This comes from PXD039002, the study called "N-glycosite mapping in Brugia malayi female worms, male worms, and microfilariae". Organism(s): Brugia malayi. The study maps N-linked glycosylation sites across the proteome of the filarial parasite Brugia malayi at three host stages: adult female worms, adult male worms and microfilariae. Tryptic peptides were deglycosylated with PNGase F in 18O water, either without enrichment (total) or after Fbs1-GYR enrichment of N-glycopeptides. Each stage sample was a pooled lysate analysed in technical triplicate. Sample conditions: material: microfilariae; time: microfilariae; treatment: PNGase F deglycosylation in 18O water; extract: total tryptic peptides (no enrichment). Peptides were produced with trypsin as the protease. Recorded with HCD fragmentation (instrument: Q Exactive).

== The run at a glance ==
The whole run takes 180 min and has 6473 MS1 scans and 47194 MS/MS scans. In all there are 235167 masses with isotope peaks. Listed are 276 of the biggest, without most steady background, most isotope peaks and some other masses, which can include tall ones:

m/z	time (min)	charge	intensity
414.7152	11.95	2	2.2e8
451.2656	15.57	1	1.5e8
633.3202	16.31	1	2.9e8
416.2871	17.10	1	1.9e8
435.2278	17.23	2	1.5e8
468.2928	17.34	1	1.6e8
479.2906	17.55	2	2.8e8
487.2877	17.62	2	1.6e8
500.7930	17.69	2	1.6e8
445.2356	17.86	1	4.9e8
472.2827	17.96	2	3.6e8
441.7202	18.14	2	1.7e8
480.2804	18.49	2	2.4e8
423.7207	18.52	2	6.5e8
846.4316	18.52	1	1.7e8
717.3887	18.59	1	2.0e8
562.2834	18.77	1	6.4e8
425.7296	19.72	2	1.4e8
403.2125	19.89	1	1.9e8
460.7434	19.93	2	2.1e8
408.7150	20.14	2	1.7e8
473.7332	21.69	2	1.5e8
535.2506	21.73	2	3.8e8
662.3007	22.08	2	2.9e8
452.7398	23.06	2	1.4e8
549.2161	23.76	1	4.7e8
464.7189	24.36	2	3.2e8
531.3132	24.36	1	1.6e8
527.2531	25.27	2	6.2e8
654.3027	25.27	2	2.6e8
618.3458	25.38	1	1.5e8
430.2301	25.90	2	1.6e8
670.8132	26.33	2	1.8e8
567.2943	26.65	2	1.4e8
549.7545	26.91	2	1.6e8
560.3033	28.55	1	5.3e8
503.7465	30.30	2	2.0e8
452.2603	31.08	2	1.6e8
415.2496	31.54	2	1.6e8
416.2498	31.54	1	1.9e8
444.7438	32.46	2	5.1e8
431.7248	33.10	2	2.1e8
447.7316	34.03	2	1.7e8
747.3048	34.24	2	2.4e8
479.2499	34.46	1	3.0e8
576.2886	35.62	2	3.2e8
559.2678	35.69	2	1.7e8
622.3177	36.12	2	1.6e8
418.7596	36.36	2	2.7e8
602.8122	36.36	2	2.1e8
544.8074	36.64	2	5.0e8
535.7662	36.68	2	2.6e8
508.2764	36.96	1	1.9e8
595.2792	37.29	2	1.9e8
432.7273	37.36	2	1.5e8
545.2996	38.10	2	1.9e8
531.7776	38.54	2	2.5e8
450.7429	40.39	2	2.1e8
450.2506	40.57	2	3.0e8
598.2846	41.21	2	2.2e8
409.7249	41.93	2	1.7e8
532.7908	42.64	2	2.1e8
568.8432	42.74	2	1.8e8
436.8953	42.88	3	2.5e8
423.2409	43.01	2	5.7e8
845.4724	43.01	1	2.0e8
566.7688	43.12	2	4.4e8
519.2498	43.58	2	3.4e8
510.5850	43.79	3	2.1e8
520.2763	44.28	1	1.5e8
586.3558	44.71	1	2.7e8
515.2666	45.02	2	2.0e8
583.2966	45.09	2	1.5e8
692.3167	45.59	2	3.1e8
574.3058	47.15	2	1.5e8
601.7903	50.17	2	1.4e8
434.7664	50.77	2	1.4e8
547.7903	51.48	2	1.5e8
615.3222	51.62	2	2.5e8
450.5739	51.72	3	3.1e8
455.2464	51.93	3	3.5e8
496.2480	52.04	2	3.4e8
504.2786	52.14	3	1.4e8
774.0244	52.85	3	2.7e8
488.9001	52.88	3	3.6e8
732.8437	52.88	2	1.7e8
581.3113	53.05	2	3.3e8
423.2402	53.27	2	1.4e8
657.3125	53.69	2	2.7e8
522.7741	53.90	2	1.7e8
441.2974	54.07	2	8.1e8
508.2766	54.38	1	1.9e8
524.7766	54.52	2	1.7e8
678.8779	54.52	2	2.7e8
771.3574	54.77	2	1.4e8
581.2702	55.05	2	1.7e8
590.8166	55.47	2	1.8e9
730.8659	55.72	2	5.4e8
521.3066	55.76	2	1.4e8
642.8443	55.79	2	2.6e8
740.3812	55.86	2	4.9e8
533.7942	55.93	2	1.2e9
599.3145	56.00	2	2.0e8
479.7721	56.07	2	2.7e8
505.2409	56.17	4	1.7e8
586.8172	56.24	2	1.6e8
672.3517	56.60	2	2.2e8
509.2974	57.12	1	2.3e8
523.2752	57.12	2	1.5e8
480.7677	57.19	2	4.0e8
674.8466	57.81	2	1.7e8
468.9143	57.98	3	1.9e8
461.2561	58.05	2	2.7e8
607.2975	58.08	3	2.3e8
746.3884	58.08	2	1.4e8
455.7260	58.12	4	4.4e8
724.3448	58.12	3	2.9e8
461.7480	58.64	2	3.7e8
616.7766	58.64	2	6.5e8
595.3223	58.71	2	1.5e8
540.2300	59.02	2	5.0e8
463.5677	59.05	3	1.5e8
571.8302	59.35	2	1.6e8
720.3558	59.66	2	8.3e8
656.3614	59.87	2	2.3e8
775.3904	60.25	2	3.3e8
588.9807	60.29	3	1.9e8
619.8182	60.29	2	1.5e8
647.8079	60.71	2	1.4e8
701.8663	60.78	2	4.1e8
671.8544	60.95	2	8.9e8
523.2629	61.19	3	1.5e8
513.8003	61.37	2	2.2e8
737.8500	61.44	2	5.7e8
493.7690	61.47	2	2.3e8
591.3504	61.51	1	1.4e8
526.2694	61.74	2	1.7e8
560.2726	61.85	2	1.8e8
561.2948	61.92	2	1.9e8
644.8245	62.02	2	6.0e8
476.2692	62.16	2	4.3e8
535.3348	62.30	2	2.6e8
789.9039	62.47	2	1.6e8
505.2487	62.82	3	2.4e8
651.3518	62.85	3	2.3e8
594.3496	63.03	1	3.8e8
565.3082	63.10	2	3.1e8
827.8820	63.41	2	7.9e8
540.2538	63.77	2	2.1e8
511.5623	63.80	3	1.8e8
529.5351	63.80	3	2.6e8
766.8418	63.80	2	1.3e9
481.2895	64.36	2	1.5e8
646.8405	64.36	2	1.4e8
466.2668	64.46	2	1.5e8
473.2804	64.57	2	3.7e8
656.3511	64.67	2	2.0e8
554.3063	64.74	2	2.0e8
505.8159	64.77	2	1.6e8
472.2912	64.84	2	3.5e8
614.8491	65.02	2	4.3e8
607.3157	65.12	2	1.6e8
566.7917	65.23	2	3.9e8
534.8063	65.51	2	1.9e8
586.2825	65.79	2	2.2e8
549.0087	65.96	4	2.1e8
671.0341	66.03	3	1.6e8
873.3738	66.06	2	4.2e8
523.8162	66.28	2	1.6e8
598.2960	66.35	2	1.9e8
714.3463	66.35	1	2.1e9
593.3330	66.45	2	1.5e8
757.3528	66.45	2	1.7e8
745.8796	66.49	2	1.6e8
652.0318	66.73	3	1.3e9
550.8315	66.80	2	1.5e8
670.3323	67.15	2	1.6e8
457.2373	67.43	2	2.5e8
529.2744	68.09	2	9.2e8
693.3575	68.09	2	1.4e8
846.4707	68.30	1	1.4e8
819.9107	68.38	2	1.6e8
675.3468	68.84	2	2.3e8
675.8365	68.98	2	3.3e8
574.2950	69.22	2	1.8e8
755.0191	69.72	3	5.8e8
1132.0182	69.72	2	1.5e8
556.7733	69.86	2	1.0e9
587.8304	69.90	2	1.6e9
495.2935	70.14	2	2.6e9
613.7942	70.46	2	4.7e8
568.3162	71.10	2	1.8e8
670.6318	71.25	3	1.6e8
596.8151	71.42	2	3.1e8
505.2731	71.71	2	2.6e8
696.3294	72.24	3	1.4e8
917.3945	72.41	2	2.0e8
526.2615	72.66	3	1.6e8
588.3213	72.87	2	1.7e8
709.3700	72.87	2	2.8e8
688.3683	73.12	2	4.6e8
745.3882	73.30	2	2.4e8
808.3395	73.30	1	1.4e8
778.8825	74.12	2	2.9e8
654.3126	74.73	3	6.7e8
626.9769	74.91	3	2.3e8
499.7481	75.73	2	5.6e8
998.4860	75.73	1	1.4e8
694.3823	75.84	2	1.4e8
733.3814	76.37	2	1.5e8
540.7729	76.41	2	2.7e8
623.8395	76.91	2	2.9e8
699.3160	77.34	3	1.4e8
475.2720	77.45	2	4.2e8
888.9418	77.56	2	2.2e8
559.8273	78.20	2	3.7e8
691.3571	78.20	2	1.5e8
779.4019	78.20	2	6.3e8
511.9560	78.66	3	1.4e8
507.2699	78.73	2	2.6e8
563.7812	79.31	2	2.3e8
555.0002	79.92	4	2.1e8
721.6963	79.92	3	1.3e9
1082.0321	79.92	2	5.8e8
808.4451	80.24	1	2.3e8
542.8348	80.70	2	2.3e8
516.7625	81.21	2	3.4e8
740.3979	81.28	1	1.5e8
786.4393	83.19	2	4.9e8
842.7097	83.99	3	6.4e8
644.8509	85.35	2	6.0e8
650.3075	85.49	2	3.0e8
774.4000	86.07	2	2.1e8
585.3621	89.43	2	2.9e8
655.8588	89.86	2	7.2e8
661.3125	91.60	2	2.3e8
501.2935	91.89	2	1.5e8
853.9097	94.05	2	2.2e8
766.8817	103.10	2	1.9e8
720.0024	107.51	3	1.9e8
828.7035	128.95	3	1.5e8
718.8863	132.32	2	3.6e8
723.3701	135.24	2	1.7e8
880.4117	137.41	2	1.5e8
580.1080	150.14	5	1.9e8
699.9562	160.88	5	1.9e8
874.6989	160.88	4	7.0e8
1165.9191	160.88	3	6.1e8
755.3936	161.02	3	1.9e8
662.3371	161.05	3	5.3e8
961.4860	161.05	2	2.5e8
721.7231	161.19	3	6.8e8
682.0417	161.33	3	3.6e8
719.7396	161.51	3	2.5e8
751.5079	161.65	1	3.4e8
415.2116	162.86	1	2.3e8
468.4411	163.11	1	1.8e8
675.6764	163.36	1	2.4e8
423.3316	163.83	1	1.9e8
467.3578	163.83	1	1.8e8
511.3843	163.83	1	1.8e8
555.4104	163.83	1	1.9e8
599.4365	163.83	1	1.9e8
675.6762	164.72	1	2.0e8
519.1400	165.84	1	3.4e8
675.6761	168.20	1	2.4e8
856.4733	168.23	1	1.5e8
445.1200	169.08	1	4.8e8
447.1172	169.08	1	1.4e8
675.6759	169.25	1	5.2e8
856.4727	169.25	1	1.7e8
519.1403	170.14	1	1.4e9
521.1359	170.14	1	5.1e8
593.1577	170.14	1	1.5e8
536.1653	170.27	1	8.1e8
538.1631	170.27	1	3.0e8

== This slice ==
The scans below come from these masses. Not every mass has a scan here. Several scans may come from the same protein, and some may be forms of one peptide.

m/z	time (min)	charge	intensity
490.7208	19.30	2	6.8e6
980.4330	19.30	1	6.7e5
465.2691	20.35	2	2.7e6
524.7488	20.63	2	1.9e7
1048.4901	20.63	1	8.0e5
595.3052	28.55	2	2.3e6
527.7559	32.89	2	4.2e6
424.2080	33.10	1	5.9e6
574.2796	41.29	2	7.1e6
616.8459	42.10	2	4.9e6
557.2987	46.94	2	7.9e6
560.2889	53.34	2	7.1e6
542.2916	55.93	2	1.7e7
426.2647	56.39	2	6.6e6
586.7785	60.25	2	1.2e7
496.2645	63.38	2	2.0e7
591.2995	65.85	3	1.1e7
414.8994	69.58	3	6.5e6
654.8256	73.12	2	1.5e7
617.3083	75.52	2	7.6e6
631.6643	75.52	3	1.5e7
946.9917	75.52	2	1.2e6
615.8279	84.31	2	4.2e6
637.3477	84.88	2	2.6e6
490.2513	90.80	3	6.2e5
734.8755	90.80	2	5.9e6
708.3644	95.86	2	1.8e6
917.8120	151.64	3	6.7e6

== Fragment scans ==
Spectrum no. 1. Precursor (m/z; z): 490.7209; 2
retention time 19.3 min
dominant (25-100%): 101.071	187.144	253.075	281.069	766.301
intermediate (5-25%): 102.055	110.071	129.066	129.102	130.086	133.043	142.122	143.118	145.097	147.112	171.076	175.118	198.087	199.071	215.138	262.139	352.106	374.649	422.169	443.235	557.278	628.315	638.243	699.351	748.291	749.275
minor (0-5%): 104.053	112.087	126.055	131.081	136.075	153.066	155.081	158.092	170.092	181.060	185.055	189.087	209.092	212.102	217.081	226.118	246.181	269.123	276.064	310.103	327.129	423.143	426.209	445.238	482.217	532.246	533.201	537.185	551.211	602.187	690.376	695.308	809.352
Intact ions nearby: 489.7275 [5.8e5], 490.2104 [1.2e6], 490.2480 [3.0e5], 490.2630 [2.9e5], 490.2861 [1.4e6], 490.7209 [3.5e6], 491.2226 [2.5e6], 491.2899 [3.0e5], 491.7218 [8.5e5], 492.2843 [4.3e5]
Suggested sequence: TLQSEC(+57.02)DK
Probability: 99%
Runners-up: n/a
Peak assignments:
101.071  immonium Q
102.055  immonium E
129.102  y_1-H2O
130.086  y_1-NH3
133.043  immonium C(cam)
147.112  y_1
187.144  a_2
189.087  SE-CO internal
199.071  SE-H2O internal
215.138  b_2
217.081  SE internal
262.139  y_2
276.064  C(+57.02)D internal
374.649  y_6-H2O^2
422.169  y_3
533.201  y_4-H2O
551.211  y_4
638.243  y_5
748.291  y_6-H2O
749.275  y_6-NH3
766.301  y_6

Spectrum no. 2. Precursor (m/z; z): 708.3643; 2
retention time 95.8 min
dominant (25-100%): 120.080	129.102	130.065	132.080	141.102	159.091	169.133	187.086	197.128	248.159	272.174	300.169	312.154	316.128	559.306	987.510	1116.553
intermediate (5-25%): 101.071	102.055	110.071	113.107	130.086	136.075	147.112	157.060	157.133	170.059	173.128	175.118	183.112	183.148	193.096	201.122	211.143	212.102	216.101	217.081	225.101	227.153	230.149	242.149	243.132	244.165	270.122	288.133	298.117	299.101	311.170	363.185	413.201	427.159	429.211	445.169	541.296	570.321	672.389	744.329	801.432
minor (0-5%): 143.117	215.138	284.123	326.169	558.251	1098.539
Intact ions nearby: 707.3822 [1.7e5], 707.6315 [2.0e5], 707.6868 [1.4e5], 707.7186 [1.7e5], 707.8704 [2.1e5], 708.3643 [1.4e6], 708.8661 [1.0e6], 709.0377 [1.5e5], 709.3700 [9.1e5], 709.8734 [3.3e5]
Suggested sequence: IWEWEIPVDTK
Probability: 99%
Runners-up: n/a
Peak assignments:
102.055  immonium E
129.102  y_1-H2O
130.086  y_1-NH3
147.112  y_1
159.091  immonium W
169.133  PV-CO internal
183.148  IP-CO internal
197.128  PV internal
211.143  IP internal
215.138  EI-CO internal
217.081  DT internal
230.149  y_2-H2O
243.132  EI internal
248.159  y_2
272.174  a_2
288.133  WE-CO internal
298.117  WE-H2O internal
300.169  b_2
312.154  PVD internal
316.128  WE internal
363.185  y_3
413.201  PVDT internal
427.159  EWE-H2O internal
429.211  b_3
445.169  EWE internal
541.296  y_5-H2O
558.251  EWEI internal
559.306  y_5
672.389  y_6
744.329  b_5
801.432  y_7
987.510  y_8
1098.539  y_9-H2O
1116.553  y_9

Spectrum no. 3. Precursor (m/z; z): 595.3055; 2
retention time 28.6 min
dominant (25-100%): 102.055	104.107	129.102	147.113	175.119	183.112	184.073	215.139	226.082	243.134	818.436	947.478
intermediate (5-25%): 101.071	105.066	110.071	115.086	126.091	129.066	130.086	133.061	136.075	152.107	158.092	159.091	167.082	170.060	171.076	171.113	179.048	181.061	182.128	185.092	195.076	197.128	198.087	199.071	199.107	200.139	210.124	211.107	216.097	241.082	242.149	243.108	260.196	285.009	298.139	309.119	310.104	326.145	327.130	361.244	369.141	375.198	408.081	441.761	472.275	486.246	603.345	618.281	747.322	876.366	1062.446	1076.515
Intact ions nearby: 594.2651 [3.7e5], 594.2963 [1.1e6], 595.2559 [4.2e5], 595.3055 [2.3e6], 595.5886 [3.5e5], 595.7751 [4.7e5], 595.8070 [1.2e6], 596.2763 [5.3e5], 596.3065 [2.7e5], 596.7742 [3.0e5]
Suggested sequence: LEESQNQTIK
Probability: 99%
Runners-up: n/a
Peak assignments:
101.071  immonium Q
102.055  immonium E
129.102  y_1-H2O
130.086  y_1-NH3
147.113  y_1
215.139  a_2
243.134  b_2
260.196  y_2
361.244  y_3
472.275  y_4-NH3
603.345  y_5
818.436  y_7
947.478  y_8
1076.515  y_9

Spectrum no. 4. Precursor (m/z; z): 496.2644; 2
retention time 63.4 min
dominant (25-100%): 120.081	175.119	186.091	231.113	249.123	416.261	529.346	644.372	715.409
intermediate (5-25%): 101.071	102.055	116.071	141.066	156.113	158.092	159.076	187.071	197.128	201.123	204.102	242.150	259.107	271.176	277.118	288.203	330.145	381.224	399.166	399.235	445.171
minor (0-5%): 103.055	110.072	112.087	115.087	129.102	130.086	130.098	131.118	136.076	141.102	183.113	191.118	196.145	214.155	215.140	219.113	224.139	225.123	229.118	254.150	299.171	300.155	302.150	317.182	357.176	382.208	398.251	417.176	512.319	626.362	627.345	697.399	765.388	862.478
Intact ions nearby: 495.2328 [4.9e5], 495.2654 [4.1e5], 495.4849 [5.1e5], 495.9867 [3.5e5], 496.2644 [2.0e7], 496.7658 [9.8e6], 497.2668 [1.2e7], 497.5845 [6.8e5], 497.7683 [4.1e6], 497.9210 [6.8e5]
Suggested sequence: EFADLQLR
Probability: 99%
Runners-up: n/a
Peak assignments:
101.071  immonium Q
102.055  a_1
112.087  immonium R-NH3
120.081  immonium F
158.092  y_1-NH3
159.076  AD-CO internal
175.119  y_1
187.071  AD internal
191.118  FA-CO internal
201.123  DL-CO internal
214.155  LQ-CO internal
219.113  FA internal
229.118  DL internal
242.150  LQ internal
249.123  a_2
259.107  b_2-H2O
271.176  y_2-NH3
277.118  b_2
288.203  y_2
300.155  ADL internal
330.145  b_3-H2O
357.176  DLQ internal
398.251  y_3-H2O
399.235  y_3-NH3
416.261  y_3
445.171  b_4-H2O
512.319  y_4-NH3
529.346  y_4
626.362  y_5-H2O
627.345  y_5-NH3
644.372  y_5
697.399  y_6-H2O
715.409  y_6
862.478  y_7

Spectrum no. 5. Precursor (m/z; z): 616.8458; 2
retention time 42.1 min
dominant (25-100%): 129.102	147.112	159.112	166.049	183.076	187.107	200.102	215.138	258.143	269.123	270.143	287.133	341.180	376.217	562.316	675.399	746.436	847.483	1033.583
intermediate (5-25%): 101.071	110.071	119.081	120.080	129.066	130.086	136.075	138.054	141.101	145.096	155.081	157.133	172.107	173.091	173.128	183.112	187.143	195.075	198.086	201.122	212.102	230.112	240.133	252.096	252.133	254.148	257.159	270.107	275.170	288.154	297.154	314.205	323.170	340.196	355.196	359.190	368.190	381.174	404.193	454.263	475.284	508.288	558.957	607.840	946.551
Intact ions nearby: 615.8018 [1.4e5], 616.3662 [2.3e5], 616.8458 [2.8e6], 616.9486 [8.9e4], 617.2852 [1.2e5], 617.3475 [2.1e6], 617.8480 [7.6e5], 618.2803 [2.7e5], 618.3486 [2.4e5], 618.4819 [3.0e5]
Suggested sequence: AQSVTAISVTQK
Probability: 99%
Runners-up: n/a
Peak assignments:
101.071  immonium Q
129.102  y_1-H2O
130.086  y_1-NH3
145.096  TA-CO internal
147.112  y_1
155.081  TA-H2O internal
159.112  SV-CO internal
172.107  a_2
173.091  TA internal
173.128  VT-CO internal
183.076  b_2-NH3
183.112  VT-H2O internal
187.107  SV internal
200.102  b_2
201.122  VT internal
212.102  TQ-H2O internal
230.112  TQ internal
257.159  y_2-H2O
258.143  y_2-NH3
269.123  b_3-H2O
270.107  b_3-NH3
270.143  SVT-H2O internal
275.170  y_2
287.133  b_3
288.154  SVT internal
359.190  y_3-NH3
368.190  b_4-H2O
376.217  y_3
475.284  y_4
508.288  y_10-H2O^2
562.316  y_5
607.840  prec-H2O^2
675.399  y_6
746.436  y_7
847.483  y_8
946.551  y_9
1033.583  y_10

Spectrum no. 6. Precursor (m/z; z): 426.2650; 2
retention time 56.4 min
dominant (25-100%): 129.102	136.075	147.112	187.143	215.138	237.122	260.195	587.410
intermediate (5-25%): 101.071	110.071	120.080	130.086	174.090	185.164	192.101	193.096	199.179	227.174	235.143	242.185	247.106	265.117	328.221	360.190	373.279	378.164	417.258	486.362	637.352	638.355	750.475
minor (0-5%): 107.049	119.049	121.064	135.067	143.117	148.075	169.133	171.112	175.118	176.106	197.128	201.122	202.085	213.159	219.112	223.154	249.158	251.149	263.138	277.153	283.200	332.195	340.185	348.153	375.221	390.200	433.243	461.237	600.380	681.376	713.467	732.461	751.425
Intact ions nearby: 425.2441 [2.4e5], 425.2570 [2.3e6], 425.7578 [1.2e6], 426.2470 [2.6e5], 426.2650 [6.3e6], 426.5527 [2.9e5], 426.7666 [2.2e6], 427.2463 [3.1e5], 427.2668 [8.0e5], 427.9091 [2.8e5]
Suggested sequence: TYTLILK
Probability: 99%
Runners-up: n/a
Peak assignments:
129.102  y_1-H2O
130.086  y_1-NH3
136.075  immonium Y
147.112  y_1
187.143  TL-CO internal
197.128  TL-H2O internal
199.179  LI-CO internal
215.138  TL internal
227.174  LI internal
237.122  a_2
242.185  y_2-H2O
247.106  b_2-H2O
260.195  y_2
265.117  b_2
328.221  TLI internal
348.153  b_3-H2O
373.279  y_3
417.258  prec-H2O^2
461.237  b_4-H2O
486.362  y_4
587.410  y_5
732.461  y_6-H2O
750.475  y_6

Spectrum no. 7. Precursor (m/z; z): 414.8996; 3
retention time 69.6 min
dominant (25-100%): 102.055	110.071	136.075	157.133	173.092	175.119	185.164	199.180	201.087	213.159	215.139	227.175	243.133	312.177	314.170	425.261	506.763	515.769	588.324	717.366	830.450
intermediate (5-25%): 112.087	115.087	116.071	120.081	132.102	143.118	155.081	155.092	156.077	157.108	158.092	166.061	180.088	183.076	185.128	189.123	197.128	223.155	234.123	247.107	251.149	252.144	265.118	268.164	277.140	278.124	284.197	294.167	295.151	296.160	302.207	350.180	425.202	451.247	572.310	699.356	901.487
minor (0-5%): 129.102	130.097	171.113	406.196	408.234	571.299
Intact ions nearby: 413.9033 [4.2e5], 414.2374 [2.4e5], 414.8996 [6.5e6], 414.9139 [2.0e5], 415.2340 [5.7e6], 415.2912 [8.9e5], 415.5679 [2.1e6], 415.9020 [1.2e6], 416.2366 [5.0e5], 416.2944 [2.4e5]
Suggested sequence: VLEALEYLHR
Probability: 99%
Runners-up: n/a
Peak assignments:
102.055  immonium E
110.071  immonium H
112.087  immonium R-NH3
136.075  immonium Y
157.108  y_1-H2O
157.133  AL-CO internal
158.092  y_1-NH3
173.092  EA-CO internal
175.119  y_1
183.076  EA-H2O internal
185.128  AL internal
185.164  a_2
201.087  EA internal
213.159  b_2
215.139  LE-CO internal
223.155  LH-CO internal
243.133  LE internal
251.149  LH internal
294.167  y_2-H2O
295.151  y_2-NH3
296.160  LEA-H2O internal
312.177  y_2
314.170  LEA internal
350.180  y_5-H2O^2
406.196  LEY internal
408.234  y_3-NH3
425.261  y_3
451.247  y_7^2
506.763  y_8-H2O^2
515.769  y_8^2
571.299  y_4-NH3
572.310  y_9^2
588.324  y_4
699.356  y_5-H2O
717.366  y_5
830.450  y_6
901.487  y_7

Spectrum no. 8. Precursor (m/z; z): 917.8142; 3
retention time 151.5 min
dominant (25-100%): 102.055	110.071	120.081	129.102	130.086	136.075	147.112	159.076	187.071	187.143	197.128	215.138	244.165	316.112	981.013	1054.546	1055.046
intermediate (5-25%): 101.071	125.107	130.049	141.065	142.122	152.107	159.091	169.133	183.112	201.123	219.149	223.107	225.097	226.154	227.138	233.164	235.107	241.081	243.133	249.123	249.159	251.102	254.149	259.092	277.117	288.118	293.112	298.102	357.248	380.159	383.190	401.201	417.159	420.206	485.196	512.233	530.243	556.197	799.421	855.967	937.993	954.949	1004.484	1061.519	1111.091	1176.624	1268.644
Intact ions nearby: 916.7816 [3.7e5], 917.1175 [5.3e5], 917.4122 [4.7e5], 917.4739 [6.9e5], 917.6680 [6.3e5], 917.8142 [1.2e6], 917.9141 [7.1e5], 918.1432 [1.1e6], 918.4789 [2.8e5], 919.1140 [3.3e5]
Suggested sequence: no confident match

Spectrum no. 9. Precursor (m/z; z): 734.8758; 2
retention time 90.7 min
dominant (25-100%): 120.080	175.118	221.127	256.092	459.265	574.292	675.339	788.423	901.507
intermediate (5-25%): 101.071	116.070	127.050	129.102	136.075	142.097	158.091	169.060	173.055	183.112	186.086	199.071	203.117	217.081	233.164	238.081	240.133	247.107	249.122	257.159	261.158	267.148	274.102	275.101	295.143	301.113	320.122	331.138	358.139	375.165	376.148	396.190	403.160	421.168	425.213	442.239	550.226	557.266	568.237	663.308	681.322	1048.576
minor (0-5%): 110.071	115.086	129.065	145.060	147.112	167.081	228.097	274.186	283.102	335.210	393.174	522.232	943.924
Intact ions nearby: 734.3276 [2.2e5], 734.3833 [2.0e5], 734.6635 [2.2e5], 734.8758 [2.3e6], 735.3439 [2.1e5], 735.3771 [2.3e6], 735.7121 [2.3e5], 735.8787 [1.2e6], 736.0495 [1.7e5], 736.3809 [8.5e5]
Suggested sequence: GDTFFILTN(+0.98)GQVR
Probability: 99%
Runners-up: n/a
Peak assignments:
101.071  immonium Q
120.080  immonium F
145.060  a_2
158.091  y_1-NH3
173.055  b_2
175.118  y_1
186.086  GQ internal
199.071  DT-H2O internal
217.081  DT internal
221.127  TF-CO internal
233.164  FI-CO internal
249.122  TF internal
256.092  b_3-H2O
257.159  y_2-NH3
261.158  FI internal
267.148  FF-CO internal
274.102  b_3
274.186  y_2
295.143  FF internal
301.113  N(+0.98)GQ internal
393.174  a_4
396.190  TFF internal
403.160  b_4-H2O
421.168  b_4
442.239  y_4-NH3
459.265  y_4
550.226  b_5-H2O
557.266  y_5-NH3
568.237  b_5
574.292  y_5
663.308  b_6-H2O
675.339  y_6
681.322  b_6
788.423  y_7
901.507  y_8
1048.576  y_9

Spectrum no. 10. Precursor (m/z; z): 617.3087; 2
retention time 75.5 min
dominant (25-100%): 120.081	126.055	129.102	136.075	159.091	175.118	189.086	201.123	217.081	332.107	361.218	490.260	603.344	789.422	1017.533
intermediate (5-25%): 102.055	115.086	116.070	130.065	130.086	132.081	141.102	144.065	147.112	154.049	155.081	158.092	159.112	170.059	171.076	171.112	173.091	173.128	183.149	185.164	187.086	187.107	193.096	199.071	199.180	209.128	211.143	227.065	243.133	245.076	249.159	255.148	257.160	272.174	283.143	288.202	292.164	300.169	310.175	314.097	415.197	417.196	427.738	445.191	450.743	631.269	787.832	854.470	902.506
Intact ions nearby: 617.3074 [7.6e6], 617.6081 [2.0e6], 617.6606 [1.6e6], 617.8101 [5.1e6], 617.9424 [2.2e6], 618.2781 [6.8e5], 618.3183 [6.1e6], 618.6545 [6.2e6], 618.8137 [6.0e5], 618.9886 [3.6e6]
Suggested sequence: SEDLWLESVR
Probability: 99%
Runners-up: n/a
Peak assignments:
102.055  immonium E
158.092  y_1-NH3
159.091  immonium W
159.112  SV-CO internal
175.118  y_1
187.107  SV internal
189.086  a_2
199.071  b_2-H2O
217.081  b_2
227.065  ED-H2O internal
243.133  LE internal
245.076  ED internal
257.160  y_2-NH3
272.174  LW-CO internal
300.169  LW internal
314.097  b_3-H2O
332.107  b_3
361.218  y_3
415.197  DLW internal
417.196  a_4
445.191  b_4
490.260  y_4
603.344  y_5
631.269  b_5
789.422  y_6
902.506  y_7
1017.533  y_8

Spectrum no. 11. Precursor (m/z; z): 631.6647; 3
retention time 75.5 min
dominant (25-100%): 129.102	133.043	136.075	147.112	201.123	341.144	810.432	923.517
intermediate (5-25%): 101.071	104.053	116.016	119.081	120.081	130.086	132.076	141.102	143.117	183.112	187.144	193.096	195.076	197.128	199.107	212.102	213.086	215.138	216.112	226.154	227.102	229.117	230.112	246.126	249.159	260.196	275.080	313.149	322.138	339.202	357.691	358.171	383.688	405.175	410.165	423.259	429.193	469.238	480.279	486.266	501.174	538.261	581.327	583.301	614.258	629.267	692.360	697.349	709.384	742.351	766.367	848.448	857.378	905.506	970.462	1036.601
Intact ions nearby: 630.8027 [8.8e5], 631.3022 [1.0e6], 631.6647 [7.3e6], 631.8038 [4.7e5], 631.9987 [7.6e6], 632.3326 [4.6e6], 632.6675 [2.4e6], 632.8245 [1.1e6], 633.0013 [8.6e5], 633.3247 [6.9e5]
Suggested sequence: DLKPENC(+57.02)LLTQTGYLK
Probability: 99%
Runners-up: n/a
Peak assignments:
101.071  immonium Q
129.102  y_1-H2O
130.086  y_1-NH3
133.043  immonium C(cam)
136.075  immonium Y
147.112  y_1
187.144  LT-CO internal
197.128  LT-H2O internal
199.107  PE-CO internal
201.123  a_2
212.102  TQ-H2O internal
215.138  LT internal
226.154  KP internal
227.102  PE internal
229.117  b_2
230.112  TQ internal
260.196  y_2
275.080  NC(+57.02) internal
322.138  TGY internal
339.202  b_3-H2O
341.144  PEN internal
423.259  y_3
429.193  b_7^2
469.238  KPEN internal
480.279  y_4
501.174  PENC(+57.02) internal
581.327  y_5
583.301  b_5
614.258  PENC(+57.02)L internal
692.360  y_6-NH3
697.349  b_6
709.384  y_6
810.432  y_7
857.378  b_7
905.506  y_8-H2O
923.517  y_8
970.462  b_8
1036.601  y_9

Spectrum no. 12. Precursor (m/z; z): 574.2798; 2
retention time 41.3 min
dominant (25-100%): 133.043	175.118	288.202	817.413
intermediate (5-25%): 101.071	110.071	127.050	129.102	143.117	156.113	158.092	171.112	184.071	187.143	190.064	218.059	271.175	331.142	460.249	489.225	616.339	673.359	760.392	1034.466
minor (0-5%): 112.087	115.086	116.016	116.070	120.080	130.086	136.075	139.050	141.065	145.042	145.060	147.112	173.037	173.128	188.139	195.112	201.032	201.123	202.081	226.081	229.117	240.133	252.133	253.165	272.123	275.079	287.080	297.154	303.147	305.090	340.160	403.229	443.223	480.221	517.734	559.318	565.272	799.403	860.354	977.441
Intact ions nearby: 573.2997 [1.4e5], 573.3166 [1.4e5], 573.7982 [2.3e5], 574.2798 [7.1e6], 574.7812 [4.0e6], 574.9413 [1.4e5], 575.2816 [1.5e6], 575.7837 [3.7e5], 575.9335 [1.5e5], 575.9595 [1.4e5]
Suggested sequence: LGC(+57.02)GSGGVGDIR
Probability: 99%
Runners-up: n/a
Peak assignments:
112.087  immonium R-NH3
127.050  GS-H2O internal
133.043  immonium C(cam)
143.117  a_2
145.060  GS internal
158.092  y_1-NH3
171.112  b_2
175.118  y_1
184.071  GSG-H2O internal
190.064  GC(+57.02)-CO internal
201.123  DI-CO internal
202.081  GSG internal
218.059  GC(+57.02) internal
229.117  DI internal
271.175  y_2-NH3
272.123  VGD internal
275.079  GC(+57.02)G internal
287.080  C(+57.02)GS-H2O internal
288.202  y_2
303.147  a_3
305.090  C(+57.02)GS internal
331.142  b_3
403.229  y_3
443.223  y_4-NH3
460.249  y_4
480.221  y_10-H2O^2
489.225  y_10^2
517.734  y_11^2
559.318  y_5
565.272  prec-H2O^2
616.339  y_6
673.359  y_7
760.392  y_8
799.403  y_9-H2O
817.413  y_9
860.354  b_10
977.441  y_10
1034.466  y_11

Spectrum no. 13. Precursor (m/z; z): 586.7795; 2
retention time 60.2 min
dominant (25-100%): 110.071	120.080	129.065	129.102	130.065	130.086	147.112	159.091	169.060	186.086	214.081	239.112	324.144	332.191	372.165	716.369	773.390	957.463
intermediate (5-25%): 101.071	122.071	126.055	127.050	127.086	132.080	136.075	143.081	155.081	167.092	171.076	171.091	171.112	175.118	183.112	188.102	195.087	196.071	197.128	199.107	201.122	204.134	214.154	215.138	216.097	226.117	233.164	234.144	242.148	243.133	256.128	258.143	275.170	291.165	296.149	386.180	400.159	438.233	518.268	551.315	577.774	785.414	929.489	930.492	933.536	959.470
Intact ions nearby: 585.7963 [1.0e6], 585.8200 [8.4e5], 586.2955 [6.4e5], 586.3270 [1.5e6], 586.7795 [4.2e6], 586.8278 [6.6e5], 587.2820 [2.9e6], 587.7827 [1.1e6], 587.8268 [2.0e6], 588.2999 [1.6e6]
Suggested sequence: NTGDSFIFGSK
Probability: 90%
Runners-up: n/a
Peak assignments:
120.080  immonium F
129.102  y_1-H2O
130.086  y_1-NH3
147.112  y_1
188.102  a_2
216.097  b_2
234.144  y_2
291.165  y_3
438.233  y_4
551.315  y_5
577.774  prec-H2O^2
785.414  y_7
957.463  y_9

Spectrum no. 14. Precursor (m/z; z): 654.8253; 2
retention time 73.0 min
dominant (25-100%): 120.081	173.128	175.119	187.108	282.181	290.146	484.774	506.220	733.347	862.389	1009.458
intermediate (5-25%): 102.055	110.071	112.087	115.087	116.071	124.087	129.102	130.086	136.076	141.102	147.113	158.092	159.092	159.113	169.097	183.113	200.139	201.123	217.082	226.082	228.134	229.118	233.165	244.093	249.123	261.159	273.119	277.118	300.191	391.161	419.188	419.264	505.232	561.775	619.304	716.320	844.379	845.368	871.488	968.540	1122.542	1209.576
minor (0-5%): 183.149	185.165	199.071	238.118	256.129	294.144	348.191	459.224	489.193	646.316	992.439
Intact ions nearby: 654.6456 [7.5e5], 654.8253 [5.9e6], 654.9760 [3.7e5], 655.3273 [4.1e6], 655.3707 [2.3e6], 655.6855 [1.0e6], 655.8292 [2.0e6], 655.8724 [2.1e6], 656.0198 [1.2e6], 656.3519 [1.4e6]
Suggested sequence: VSLFENLSEDR
Probability: 99%
Runners-up: n/a
Peak assignments:
102.055  immonium E
112.087  immonium R-NH3
120.081  immonium F
158.092  y_1-NH3
159.113  a_2
169.097  b_2-H2O
173.128  SL-CO internal
175.119  y_1
183.113  SL-H2O internal
187.108  b_2
199.071  SE-H2O internal
200.139  NL-CO internal
201.123  SL internal
217.082  SE internal
226.082  EN-H2O internal
228.134  NL internal
233.165  LF-CO internal
244.093  EN internal
249.123  FE-CO internal
261.159  LF internal
273.119  y_2-NH3
277.118  FE internal
282.181  b_3-H2O
290.146  y_2
300.191  b_3
348.191  SLF internal
391.161  FEN internal
419.188  y_3
489.193  y_4-NH3
505.232  y_8^2
506.220  y_4
561.775  y_9^2
619.304  y_5
646.316  prec-NH3^2
716.320  y_6-NH3
733.347  y_6
844.379  y_7-H2O
845.368  y_7-NH3
862.389  y_7
992.439  y_8-NH3
1009.458  y_8
1122.542  y_9
1209.576  y_10

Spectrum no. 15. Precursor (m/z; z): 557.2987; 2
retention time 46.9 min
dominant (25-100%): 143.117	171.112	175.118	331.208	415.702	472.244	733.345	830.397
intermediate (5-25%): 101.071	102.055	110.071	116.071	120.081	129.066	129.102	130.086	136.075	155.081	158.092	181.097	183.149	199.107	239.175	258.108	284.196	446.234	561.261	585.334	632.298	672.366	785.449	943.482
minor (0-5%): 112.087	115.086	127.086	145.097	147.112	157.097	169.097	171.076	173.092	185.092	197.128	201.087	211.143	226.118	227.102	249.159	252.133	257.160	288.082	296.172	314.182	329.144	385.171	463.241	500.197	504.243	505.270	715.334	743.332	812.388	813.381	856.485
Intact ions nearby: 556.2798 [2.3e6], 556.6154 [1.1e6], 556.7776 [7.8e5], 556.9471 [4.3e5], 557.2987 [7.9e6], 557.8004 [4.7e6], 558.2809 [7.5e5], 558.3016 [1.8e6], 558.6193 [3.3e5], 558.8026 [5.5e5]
Suggested sequence: AVLPTADDGVR
Probability: 99%
Runners-up: n/a
Peak assignments:
112.087  immonium R-NH3
129.102  GV-CO internal
143.117  a_2
145.097  TA-CO internal
155.081  TA-H2O internal
157.097  GV internal
158.092  y_1-NH3
171.112  b_2
173.092  TA internal
175.118  y_1
181.097  PT-H2O internal
183.149  LP-CO internal
199.107  PT internal
211.143  LP internal
257.160  y_2-NH3
284.196  b_3
288.082  DDG internal
314.182  y_3-NH3
331.208  y_3
385.171  PTAD internal
415.702  y_8^2
446.234  y_4
463.241  y_9-H2O^2
472.244  y_9^2
500.197  PTADD internal
561.261  y_5
632.298  y_6
715.334  y_7-H2O
733.345  y_7
812.388  y_8-H2O
830.397  y_8
943.482  y_9

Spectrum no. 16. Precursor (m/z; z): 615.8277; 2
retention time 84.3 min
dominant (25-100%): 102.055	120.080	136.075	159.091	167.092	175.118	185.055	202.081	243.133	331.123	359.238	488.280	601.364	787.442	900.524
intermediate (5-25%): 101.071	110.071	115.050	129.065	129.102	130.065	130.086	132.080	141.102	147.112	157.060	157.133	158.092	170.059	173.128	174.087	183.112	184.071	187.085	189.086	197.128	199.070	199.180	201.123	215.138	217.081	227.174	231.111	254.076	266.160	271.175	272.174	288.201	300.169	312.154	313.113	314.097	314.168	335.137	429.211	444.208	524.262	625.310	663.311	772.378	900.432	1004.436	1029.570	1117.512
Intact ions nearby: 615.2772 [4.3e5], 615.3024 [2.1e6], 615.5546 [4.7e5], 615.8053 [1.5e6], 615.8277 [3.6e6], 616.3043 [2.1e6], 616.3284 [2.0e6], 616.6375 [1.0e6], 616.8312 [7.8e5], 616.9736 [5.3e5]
Suggested sequence: NSELWLEAIR
Probability: 99%
Runners-up: n/a
Peak assignments:
102.055  immonium E
158.092  y_1-NH3
159.091  immonium W
174.087  a_2
175.118  y_1
184.071  b_2-H2O
185.055  b_2-NH3
189.086  SE-CO internal
199.070  SE-H2O internal
202.081  b_2
215.138  EL-CO internal
217.081  SE internal
243.133  EL internal
271.175  y_2-NH3
272.174  LW-CO internal
288.201  y_2
300.169  LW internal
313.113  b_3-H2O
314.097  b_3-NH3
314.168  LEA internal
331.123  b_3
359.238  y_3
429.211  ELW internal
444.208  b_4
488.280  y_4
601.364  y_5
787.442  y_6
900.524  y_7
1029.570  y_8

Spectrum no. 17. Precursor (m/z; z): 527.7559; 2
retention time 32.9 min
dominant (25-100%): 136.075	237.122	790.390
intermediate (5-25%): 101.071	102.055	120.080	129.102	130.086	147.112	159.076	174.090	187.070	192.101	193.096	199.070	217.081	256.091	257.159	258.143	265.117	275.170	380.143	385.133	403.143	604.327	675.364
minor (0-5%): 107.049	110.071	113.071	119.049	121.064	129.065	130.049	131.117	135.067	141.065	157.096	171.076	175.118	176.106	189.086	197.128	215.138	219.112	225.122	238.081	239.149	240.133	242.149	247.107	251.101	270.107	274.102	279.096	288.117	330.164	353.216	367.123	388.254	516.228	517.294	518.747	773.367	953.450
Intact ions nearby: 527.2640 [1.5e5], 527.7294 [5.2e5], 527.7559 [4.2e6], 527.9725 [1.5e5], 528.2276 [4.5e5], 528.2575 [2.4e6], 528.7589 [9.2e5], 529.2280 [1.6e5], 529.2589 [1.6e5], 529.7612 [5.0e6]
Suggested sequence: TYDASEIQK
Probability: 99%
Runners-up: n/a
Peak assignments:
101.071  immonium Q
102.055  immonium E
129.102  y_1-H2O
130.086  y_1-NH3
136.075  immonium Y
141.065  AS-H2O internal
147.112  y_1
159.076  AS internal
187.070  DA internal
189.086  SE-CO internal
199.070  SE-H2O internal
217.081  SE internal
237.122  a_2
242.149  IQ internal
247.107  b_2-H2O
251.101  YD-CO internal
256.091  DAS-H2O internal
257.159  y_2-H2O
258.143  y_2-NH3
265.117  b_2
270.107  ASE-H2O internal
274.102  DAS internal
275.170  y_2
279.096  YD internal
288.117  ASE internal
330.164  SEI internal
380.143  b_3
388.254  y_3
403.143  DASE internal
517.294  y_4
518.747  prec-H2O^2
604.327  y_5
675.364  y_6
773.367  y_7-NH3
790.390  y_7
953.450  y_8

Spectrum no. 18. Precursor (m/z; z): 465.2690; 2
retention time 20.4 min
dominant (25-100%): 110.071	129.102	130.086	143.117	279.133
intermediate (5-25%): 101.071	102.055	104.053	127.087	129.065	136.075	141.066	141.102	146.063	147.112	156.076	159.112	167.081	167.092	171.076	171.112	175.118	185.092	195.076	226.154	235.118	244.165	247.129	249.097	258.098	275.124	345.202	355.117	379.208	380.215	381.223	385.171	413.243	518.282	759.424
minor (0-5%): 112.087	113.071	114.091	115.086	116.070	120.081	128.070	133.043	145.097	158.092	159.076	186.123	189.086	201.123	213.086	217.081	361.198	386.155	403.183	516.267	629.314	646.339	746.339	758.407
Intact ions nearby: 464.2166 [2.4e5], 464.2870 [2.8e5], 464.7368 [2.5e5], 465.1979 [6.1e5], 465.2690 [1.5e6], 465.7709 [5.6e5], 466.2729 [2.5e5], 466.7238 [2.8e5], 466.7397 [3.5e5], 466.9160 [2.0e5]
Suggested sequence: AVLQHHPK
Probability: 99%
Runners-up: n/a
Peak assignments:
101.071  immonium Q
110.071  immonium H
129.102  y_1-H2O
130.086  y_1-NH3
143.117  a_2
147.112  y_1
171.112  b_2
226.154  y_2-H2O
244.165  y_2
379.208  LQH internal
380.215  y_6^2
381.223  y_3
403.183  QHH internal
516.267  LQHH internal
518.282  y_4
629.314  y_5-NH3
646.339  y_5
759.424  y_6

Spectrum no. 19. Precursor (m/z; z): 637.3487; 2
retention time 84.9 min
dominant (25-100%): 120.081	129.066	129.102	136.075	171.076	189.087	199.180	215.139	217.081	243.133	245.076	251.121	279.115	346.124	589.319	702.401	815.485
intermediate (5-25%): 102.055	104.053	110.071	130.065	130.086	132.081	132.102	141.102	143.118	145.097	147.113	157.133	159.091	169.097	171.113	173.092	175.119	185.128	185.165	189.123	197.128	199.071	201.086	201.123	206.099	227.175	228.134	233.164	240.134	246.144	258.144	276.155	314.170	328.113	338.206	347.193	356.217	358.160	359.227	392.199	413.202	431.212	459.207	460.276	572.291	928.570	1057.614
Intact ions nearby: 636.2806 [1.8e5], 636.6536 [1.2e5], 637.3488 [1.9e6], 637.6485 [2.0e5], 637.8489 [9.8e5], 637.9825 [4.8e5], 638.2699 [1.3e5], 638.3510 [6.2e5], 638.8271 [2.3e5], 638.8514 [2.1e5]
Suggested sequence: TDEILIELAEK
Probability: 99%
Runners-up: n/a
Peak assignments:
102.055  immonium E
129.102  y_1-H2O
130.086  y_1-NH3
147.113  y_1
189.087  a_2
199.071  b_2-H2O
217.081  b_2
258.144  y_2-H2O
276.155  y_2
314.170  ELA internal
328.113  b_3-H2O
338.206  EIL-H2O internal
346.124  b_3
347.193  y_3
356.217  EIL internal
358.160  DEI internal
431.212  a_4
459.207  b_4
460.276  y_4
572.291  b_5
589.319  y_5
702.401  y_6
815.485  y_7
928.570  y_8
1057.614  y_9

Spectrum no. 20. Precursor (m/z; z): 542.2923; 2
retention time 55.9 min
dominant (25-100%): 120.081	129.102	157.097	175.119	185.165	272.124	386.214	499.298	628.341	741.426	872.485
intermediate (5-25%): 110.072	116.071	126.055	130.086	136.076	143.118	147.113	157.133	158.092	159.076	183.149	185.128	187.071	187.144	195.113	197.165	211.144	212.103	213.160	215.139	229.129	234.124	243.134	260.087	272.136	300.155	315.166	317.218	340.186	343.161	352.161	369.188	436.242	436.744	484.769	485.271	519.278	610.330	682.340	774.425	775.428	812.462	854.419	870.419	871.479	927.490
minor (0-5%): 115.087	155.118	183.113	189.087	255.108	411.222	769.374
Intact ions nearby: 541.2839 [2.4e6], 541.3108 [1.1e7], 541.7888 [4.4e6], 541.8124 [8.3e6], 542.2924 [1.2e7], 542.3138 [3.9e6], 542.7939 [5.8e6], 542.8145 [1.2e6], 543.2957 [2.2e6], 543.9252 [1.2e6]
Suggested sequence: GVDALEIPNR
Probability: 99%
Runners-up: n/a
Peak assignments:
129.102  a_2
157.097  b_2
157.133  AL-CO internal
158.092  y_1-NH3
159.076  DA-CO internal
175.119  y_1
183.149  IP-CO internal
185.128  AL internal
187.071  DA internal
211.144  IP internal
212.103  PN internal
215.139  LE-CO internal
243.134  LE internal
272.124  b_3
272.136  y_2-NH3
300.155  DAL internal
315.166  a_4
340.186  EIP internal
343.161  b_4
369.188  y_3-NH3
386.214  y_3
499.298  y_4
610.330  y_5-H2O
628.341  y_5
741.426  y_6
812.462  y_7
927.490  y_8

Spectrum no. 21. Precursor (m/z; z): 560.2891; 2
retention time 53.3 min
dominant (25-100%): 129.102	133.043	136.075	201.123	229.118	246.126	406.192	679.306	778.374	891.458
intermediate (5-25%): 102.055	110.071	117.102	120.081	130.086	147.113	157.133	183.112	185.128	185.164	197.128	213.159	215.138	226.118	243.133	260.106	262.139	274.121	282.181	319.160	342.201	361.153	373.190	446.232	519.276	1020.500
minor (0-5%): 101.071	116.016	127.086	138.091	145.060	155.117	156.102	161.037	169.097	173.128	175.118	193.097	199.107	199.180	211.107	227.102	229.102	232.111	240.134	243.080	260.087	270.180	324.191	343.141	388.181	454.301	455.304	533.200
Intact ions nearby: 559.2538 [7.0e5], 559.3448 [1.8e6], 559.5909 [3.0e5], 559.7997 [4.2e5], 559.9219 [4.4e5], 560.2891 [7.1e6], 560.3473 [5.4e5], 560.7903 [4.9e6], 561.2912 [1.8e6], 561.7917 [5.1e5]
Suggested sequence: VELVC(+57.02)ISGDK
Probability: 99%
Runners-up: n/a
Peak assignments:
102.055  immonium E
129.102  y_1-H2O
130.086  y_1-NH3
133.043  immonium C(cam)
145.060  SG internal
147.113  y_1
185.164  LV-CO internal
201.123  a_2
211.107  b_2-H2O
213.159  LV internal
215.138  EL-CO internal
229.118  b_2
232.111  VC(+57.02)-CO internal
243.133  EL internal
246.126  C(+57.02)I-CO internal
260.087  SGD internal
260.106  VC(+57.02) internal
262.139  y_2
274.121  C(+57.02)I internal
319.160  y_3
324.191  b_3-H2O
342.201  b_3
343.141  C(+57.02)IS-H2O internal
361.153  C(+57.02)IS internal
373.190  LVC(+57.02) internal
388.181  y_4-H2O
406.192  y_4
446.232  y_8^2
519.276  y_5
679.306  y_6
778.374  y_7
891.458  y_8
1020.500  y_9

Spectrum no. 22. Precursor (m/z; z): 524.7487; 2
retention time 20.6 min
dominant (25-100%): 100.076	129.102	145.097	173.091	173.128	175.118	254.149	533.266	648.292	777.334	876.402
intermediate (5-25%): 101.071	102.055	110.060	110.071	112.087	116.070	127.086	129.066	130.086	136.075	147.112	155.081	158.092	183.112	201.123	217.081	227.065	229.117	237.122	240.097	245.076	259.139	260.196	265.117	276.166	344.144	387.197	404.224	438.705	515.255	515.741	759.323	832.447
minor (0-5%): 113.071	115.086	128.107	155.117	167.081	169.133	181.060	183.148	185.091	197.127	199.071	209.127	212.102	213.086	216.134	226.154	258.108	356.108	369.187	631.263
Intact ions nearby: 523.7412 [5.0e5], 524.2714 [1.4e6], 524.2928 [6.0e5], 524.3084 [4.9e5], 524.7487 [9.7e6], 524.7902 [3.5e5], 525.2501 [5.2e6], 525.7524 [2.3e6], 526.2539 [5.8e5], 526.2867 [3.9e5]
Suggested sequence: ATVEDEQTR
Probability: 99%
Runners-up: n/a
Peak assignments:
101.071  immonium Q
102.055  immonium E
112.087  immonium R-NH3
145.097  a_2
155.081  b_2-H2O
158.092  y_1-NH3
173.091  b_2
173.128  TV-CO internal
175.118  y_1
183.112  TV-H2O internal
201.123  TV internal
217.081  ED-CO internal
227.065  ED-H2O internal
229.117  VE internal
240.097  EQ-H2O internal
245.076  ED internal
254.149  b_3-H2O
258.108  EQ internal
259.139  y_2-NH3
276.166  y_2
344.144  VED internal
387.197  y_3-NH3
404.224  y_3
438.705  y_7^2
515.255  y_4-H2O
515.741  prec-H2O^2
533.266  y_4
631.263  y_5-NH3
648.292  y_5
759.323  y_6-H2O
777.334  y_6
876.402  y_7

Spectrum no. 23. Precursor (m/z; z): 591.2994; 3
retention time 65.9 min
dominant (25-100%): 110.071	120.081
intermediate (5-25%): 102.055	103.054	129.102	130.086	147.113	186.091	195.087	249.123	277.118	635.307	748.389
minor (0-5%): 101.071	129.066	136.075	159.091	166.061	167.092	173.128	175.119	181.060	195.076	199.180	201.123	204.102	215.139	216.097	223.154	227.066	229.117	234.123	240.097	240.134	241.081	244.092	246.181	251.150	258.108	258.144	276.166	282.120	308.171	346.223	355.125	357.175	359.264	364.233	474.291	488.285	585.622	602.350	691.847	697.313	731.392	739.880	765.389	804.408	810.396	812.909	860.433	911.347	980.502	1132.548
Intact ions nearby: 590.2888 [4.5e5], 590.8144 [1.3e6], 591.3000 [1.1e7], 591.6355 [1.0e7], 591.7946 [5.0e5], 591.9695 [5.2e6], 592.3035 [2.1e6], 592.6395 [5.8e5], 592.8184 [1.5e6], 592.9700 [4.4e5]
Suggested sequence: FELLHGSQEEQDLVK
Probability: 99%
Runners-up: n/a
Peak assignments:
101.071  immonium Q
102.055  immonium E
110.071  immonium H
120.081  immonium F
129.102  y_1-H2O
130.086  y_1-NH3
147.113  y_1
167.092  HG-CO internal
195.087  HG internal
201.123  DL-CO internal
216.097  SQ internal
223.154  LH-CO internal
229.117  DL internal
240.097  QE-H2O internal
244.092  QD internal
246.181  y_2
249.123  a_2
251.150  LH internal
258.108  QE internal
277.118  b_2
282.120  HGS internal
308.171  LHG internal
357.175  QDL internal
359.264  y_3
364.233  LLH internal
474.291  y_4
585.622  prec-NH3^3
602.350  y_5
635.307  y_11^2
691.847  y_12^2
731.392  y_6
739.880  y_13-NH3^2
748.389  y_13^2
812.909  y_14^2
860.433  y_7
1132.548  y_10

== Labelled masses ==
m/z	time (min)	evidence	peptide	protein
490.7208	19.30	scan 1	TLQSEC(+57.02)DK	Bma-pkg-1
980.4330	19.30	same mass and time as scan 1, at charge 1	TLQSEC(+57.02)DK	Bma-pkg-1
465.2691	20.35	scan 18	AVLQHHPK	Bma-pkg-1
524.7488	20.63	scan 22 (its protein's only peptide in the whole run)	ATVEDEQTR	Secreted protein (A8P0A7) (rests on one peptide)
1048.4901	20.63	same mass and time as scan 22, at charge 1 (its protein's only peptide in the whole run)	ATVEDEQTR	Secreted protein (A8P0A7) (rests on one peptide)
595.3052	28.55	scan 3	LEESQNQTIK	Bma-prp-6
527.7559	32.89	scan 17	TYDASEIQK	Bma-pkg-1
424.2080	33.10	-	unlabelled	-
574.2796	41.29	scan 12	LGC(+57.02)GSGGVGDIR	Bma-pkg-1
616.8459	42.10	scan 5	AQSVTAISVTQK	Bma-pkg-1
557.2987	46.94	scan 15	AVLPTADDGVR	Bma-pkg-1
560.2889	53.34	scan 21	VELVC(+57.02)ISGDK	Bma-pkg-1
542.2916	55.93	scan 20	GVDALEIPNR	Bma-pkg-1
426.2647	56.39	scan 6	TYTLILK	Bma-pkg-1
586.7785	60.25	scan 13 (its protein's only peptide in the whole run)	NTGDSFIFGSK	Bma-ran-5 (rests on one peptide)
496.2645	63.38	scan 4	EFADLQLR	Bma-pkg-1
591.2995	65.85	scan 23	FELLHGSQEEQDLVK	Bma-prp-6
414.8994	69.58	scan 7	VLEALEYLHR	Bma-pkg-1
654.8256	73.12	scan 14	VSLFENLSEDR	Bma-pkg-1
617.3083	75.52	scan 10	SEDLWLESVR	Bma-prp-6
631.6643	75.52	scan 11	DLKPENC(+57.02)LLTQTGYLK	Bma-pkg-1
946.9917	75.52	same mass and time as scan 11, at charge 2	DLKPENC(+57.02)LLTQTGYLK	Bma-pkg-1
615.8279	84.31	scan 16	NSELWLEAIR	Bma-prp-6
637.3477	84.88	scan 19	TDEILIELAEK	Bma-prp-6
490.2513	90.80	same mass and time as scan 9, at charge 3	GDTFFILTN(+0.98)GQVR	Bma-pkg-1
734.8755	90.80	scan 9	GDTFFILTN(+0.98)GQVR	Bma-pkg-1
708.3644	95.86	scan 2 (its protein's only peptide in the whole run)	IWEWEIPVDTK	Bma-prp-17 (rests on one peptide)
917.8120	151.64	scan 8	unlabelled	-

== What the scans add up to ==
- Scans 1, 4, 5, 6, 7, 9, 11, 12, 14, 15, 17, 18, 20 and 21: 14 peptides of cGMP-dependent protein kinase egl-4 (Bma-pkg-1, A0A1U7F0T0). These scans cover residues 120-128, 167-174, 183-194, 210-220, 238-245, 378-388, 414-426, 520-527, 543-552, 637-646, 653-668, 735-751 and 773-784 of its 840 residues.
- Scans 3, 10, 16, 19 and 23: 5 peptides of Pre-mRNA-processing factor 6 (Bma-prp-6, A0A1P6BLA7). These scans cover residues 371-380, 781-790, 805-814, 913-927 and 955-965 of its 970 residues.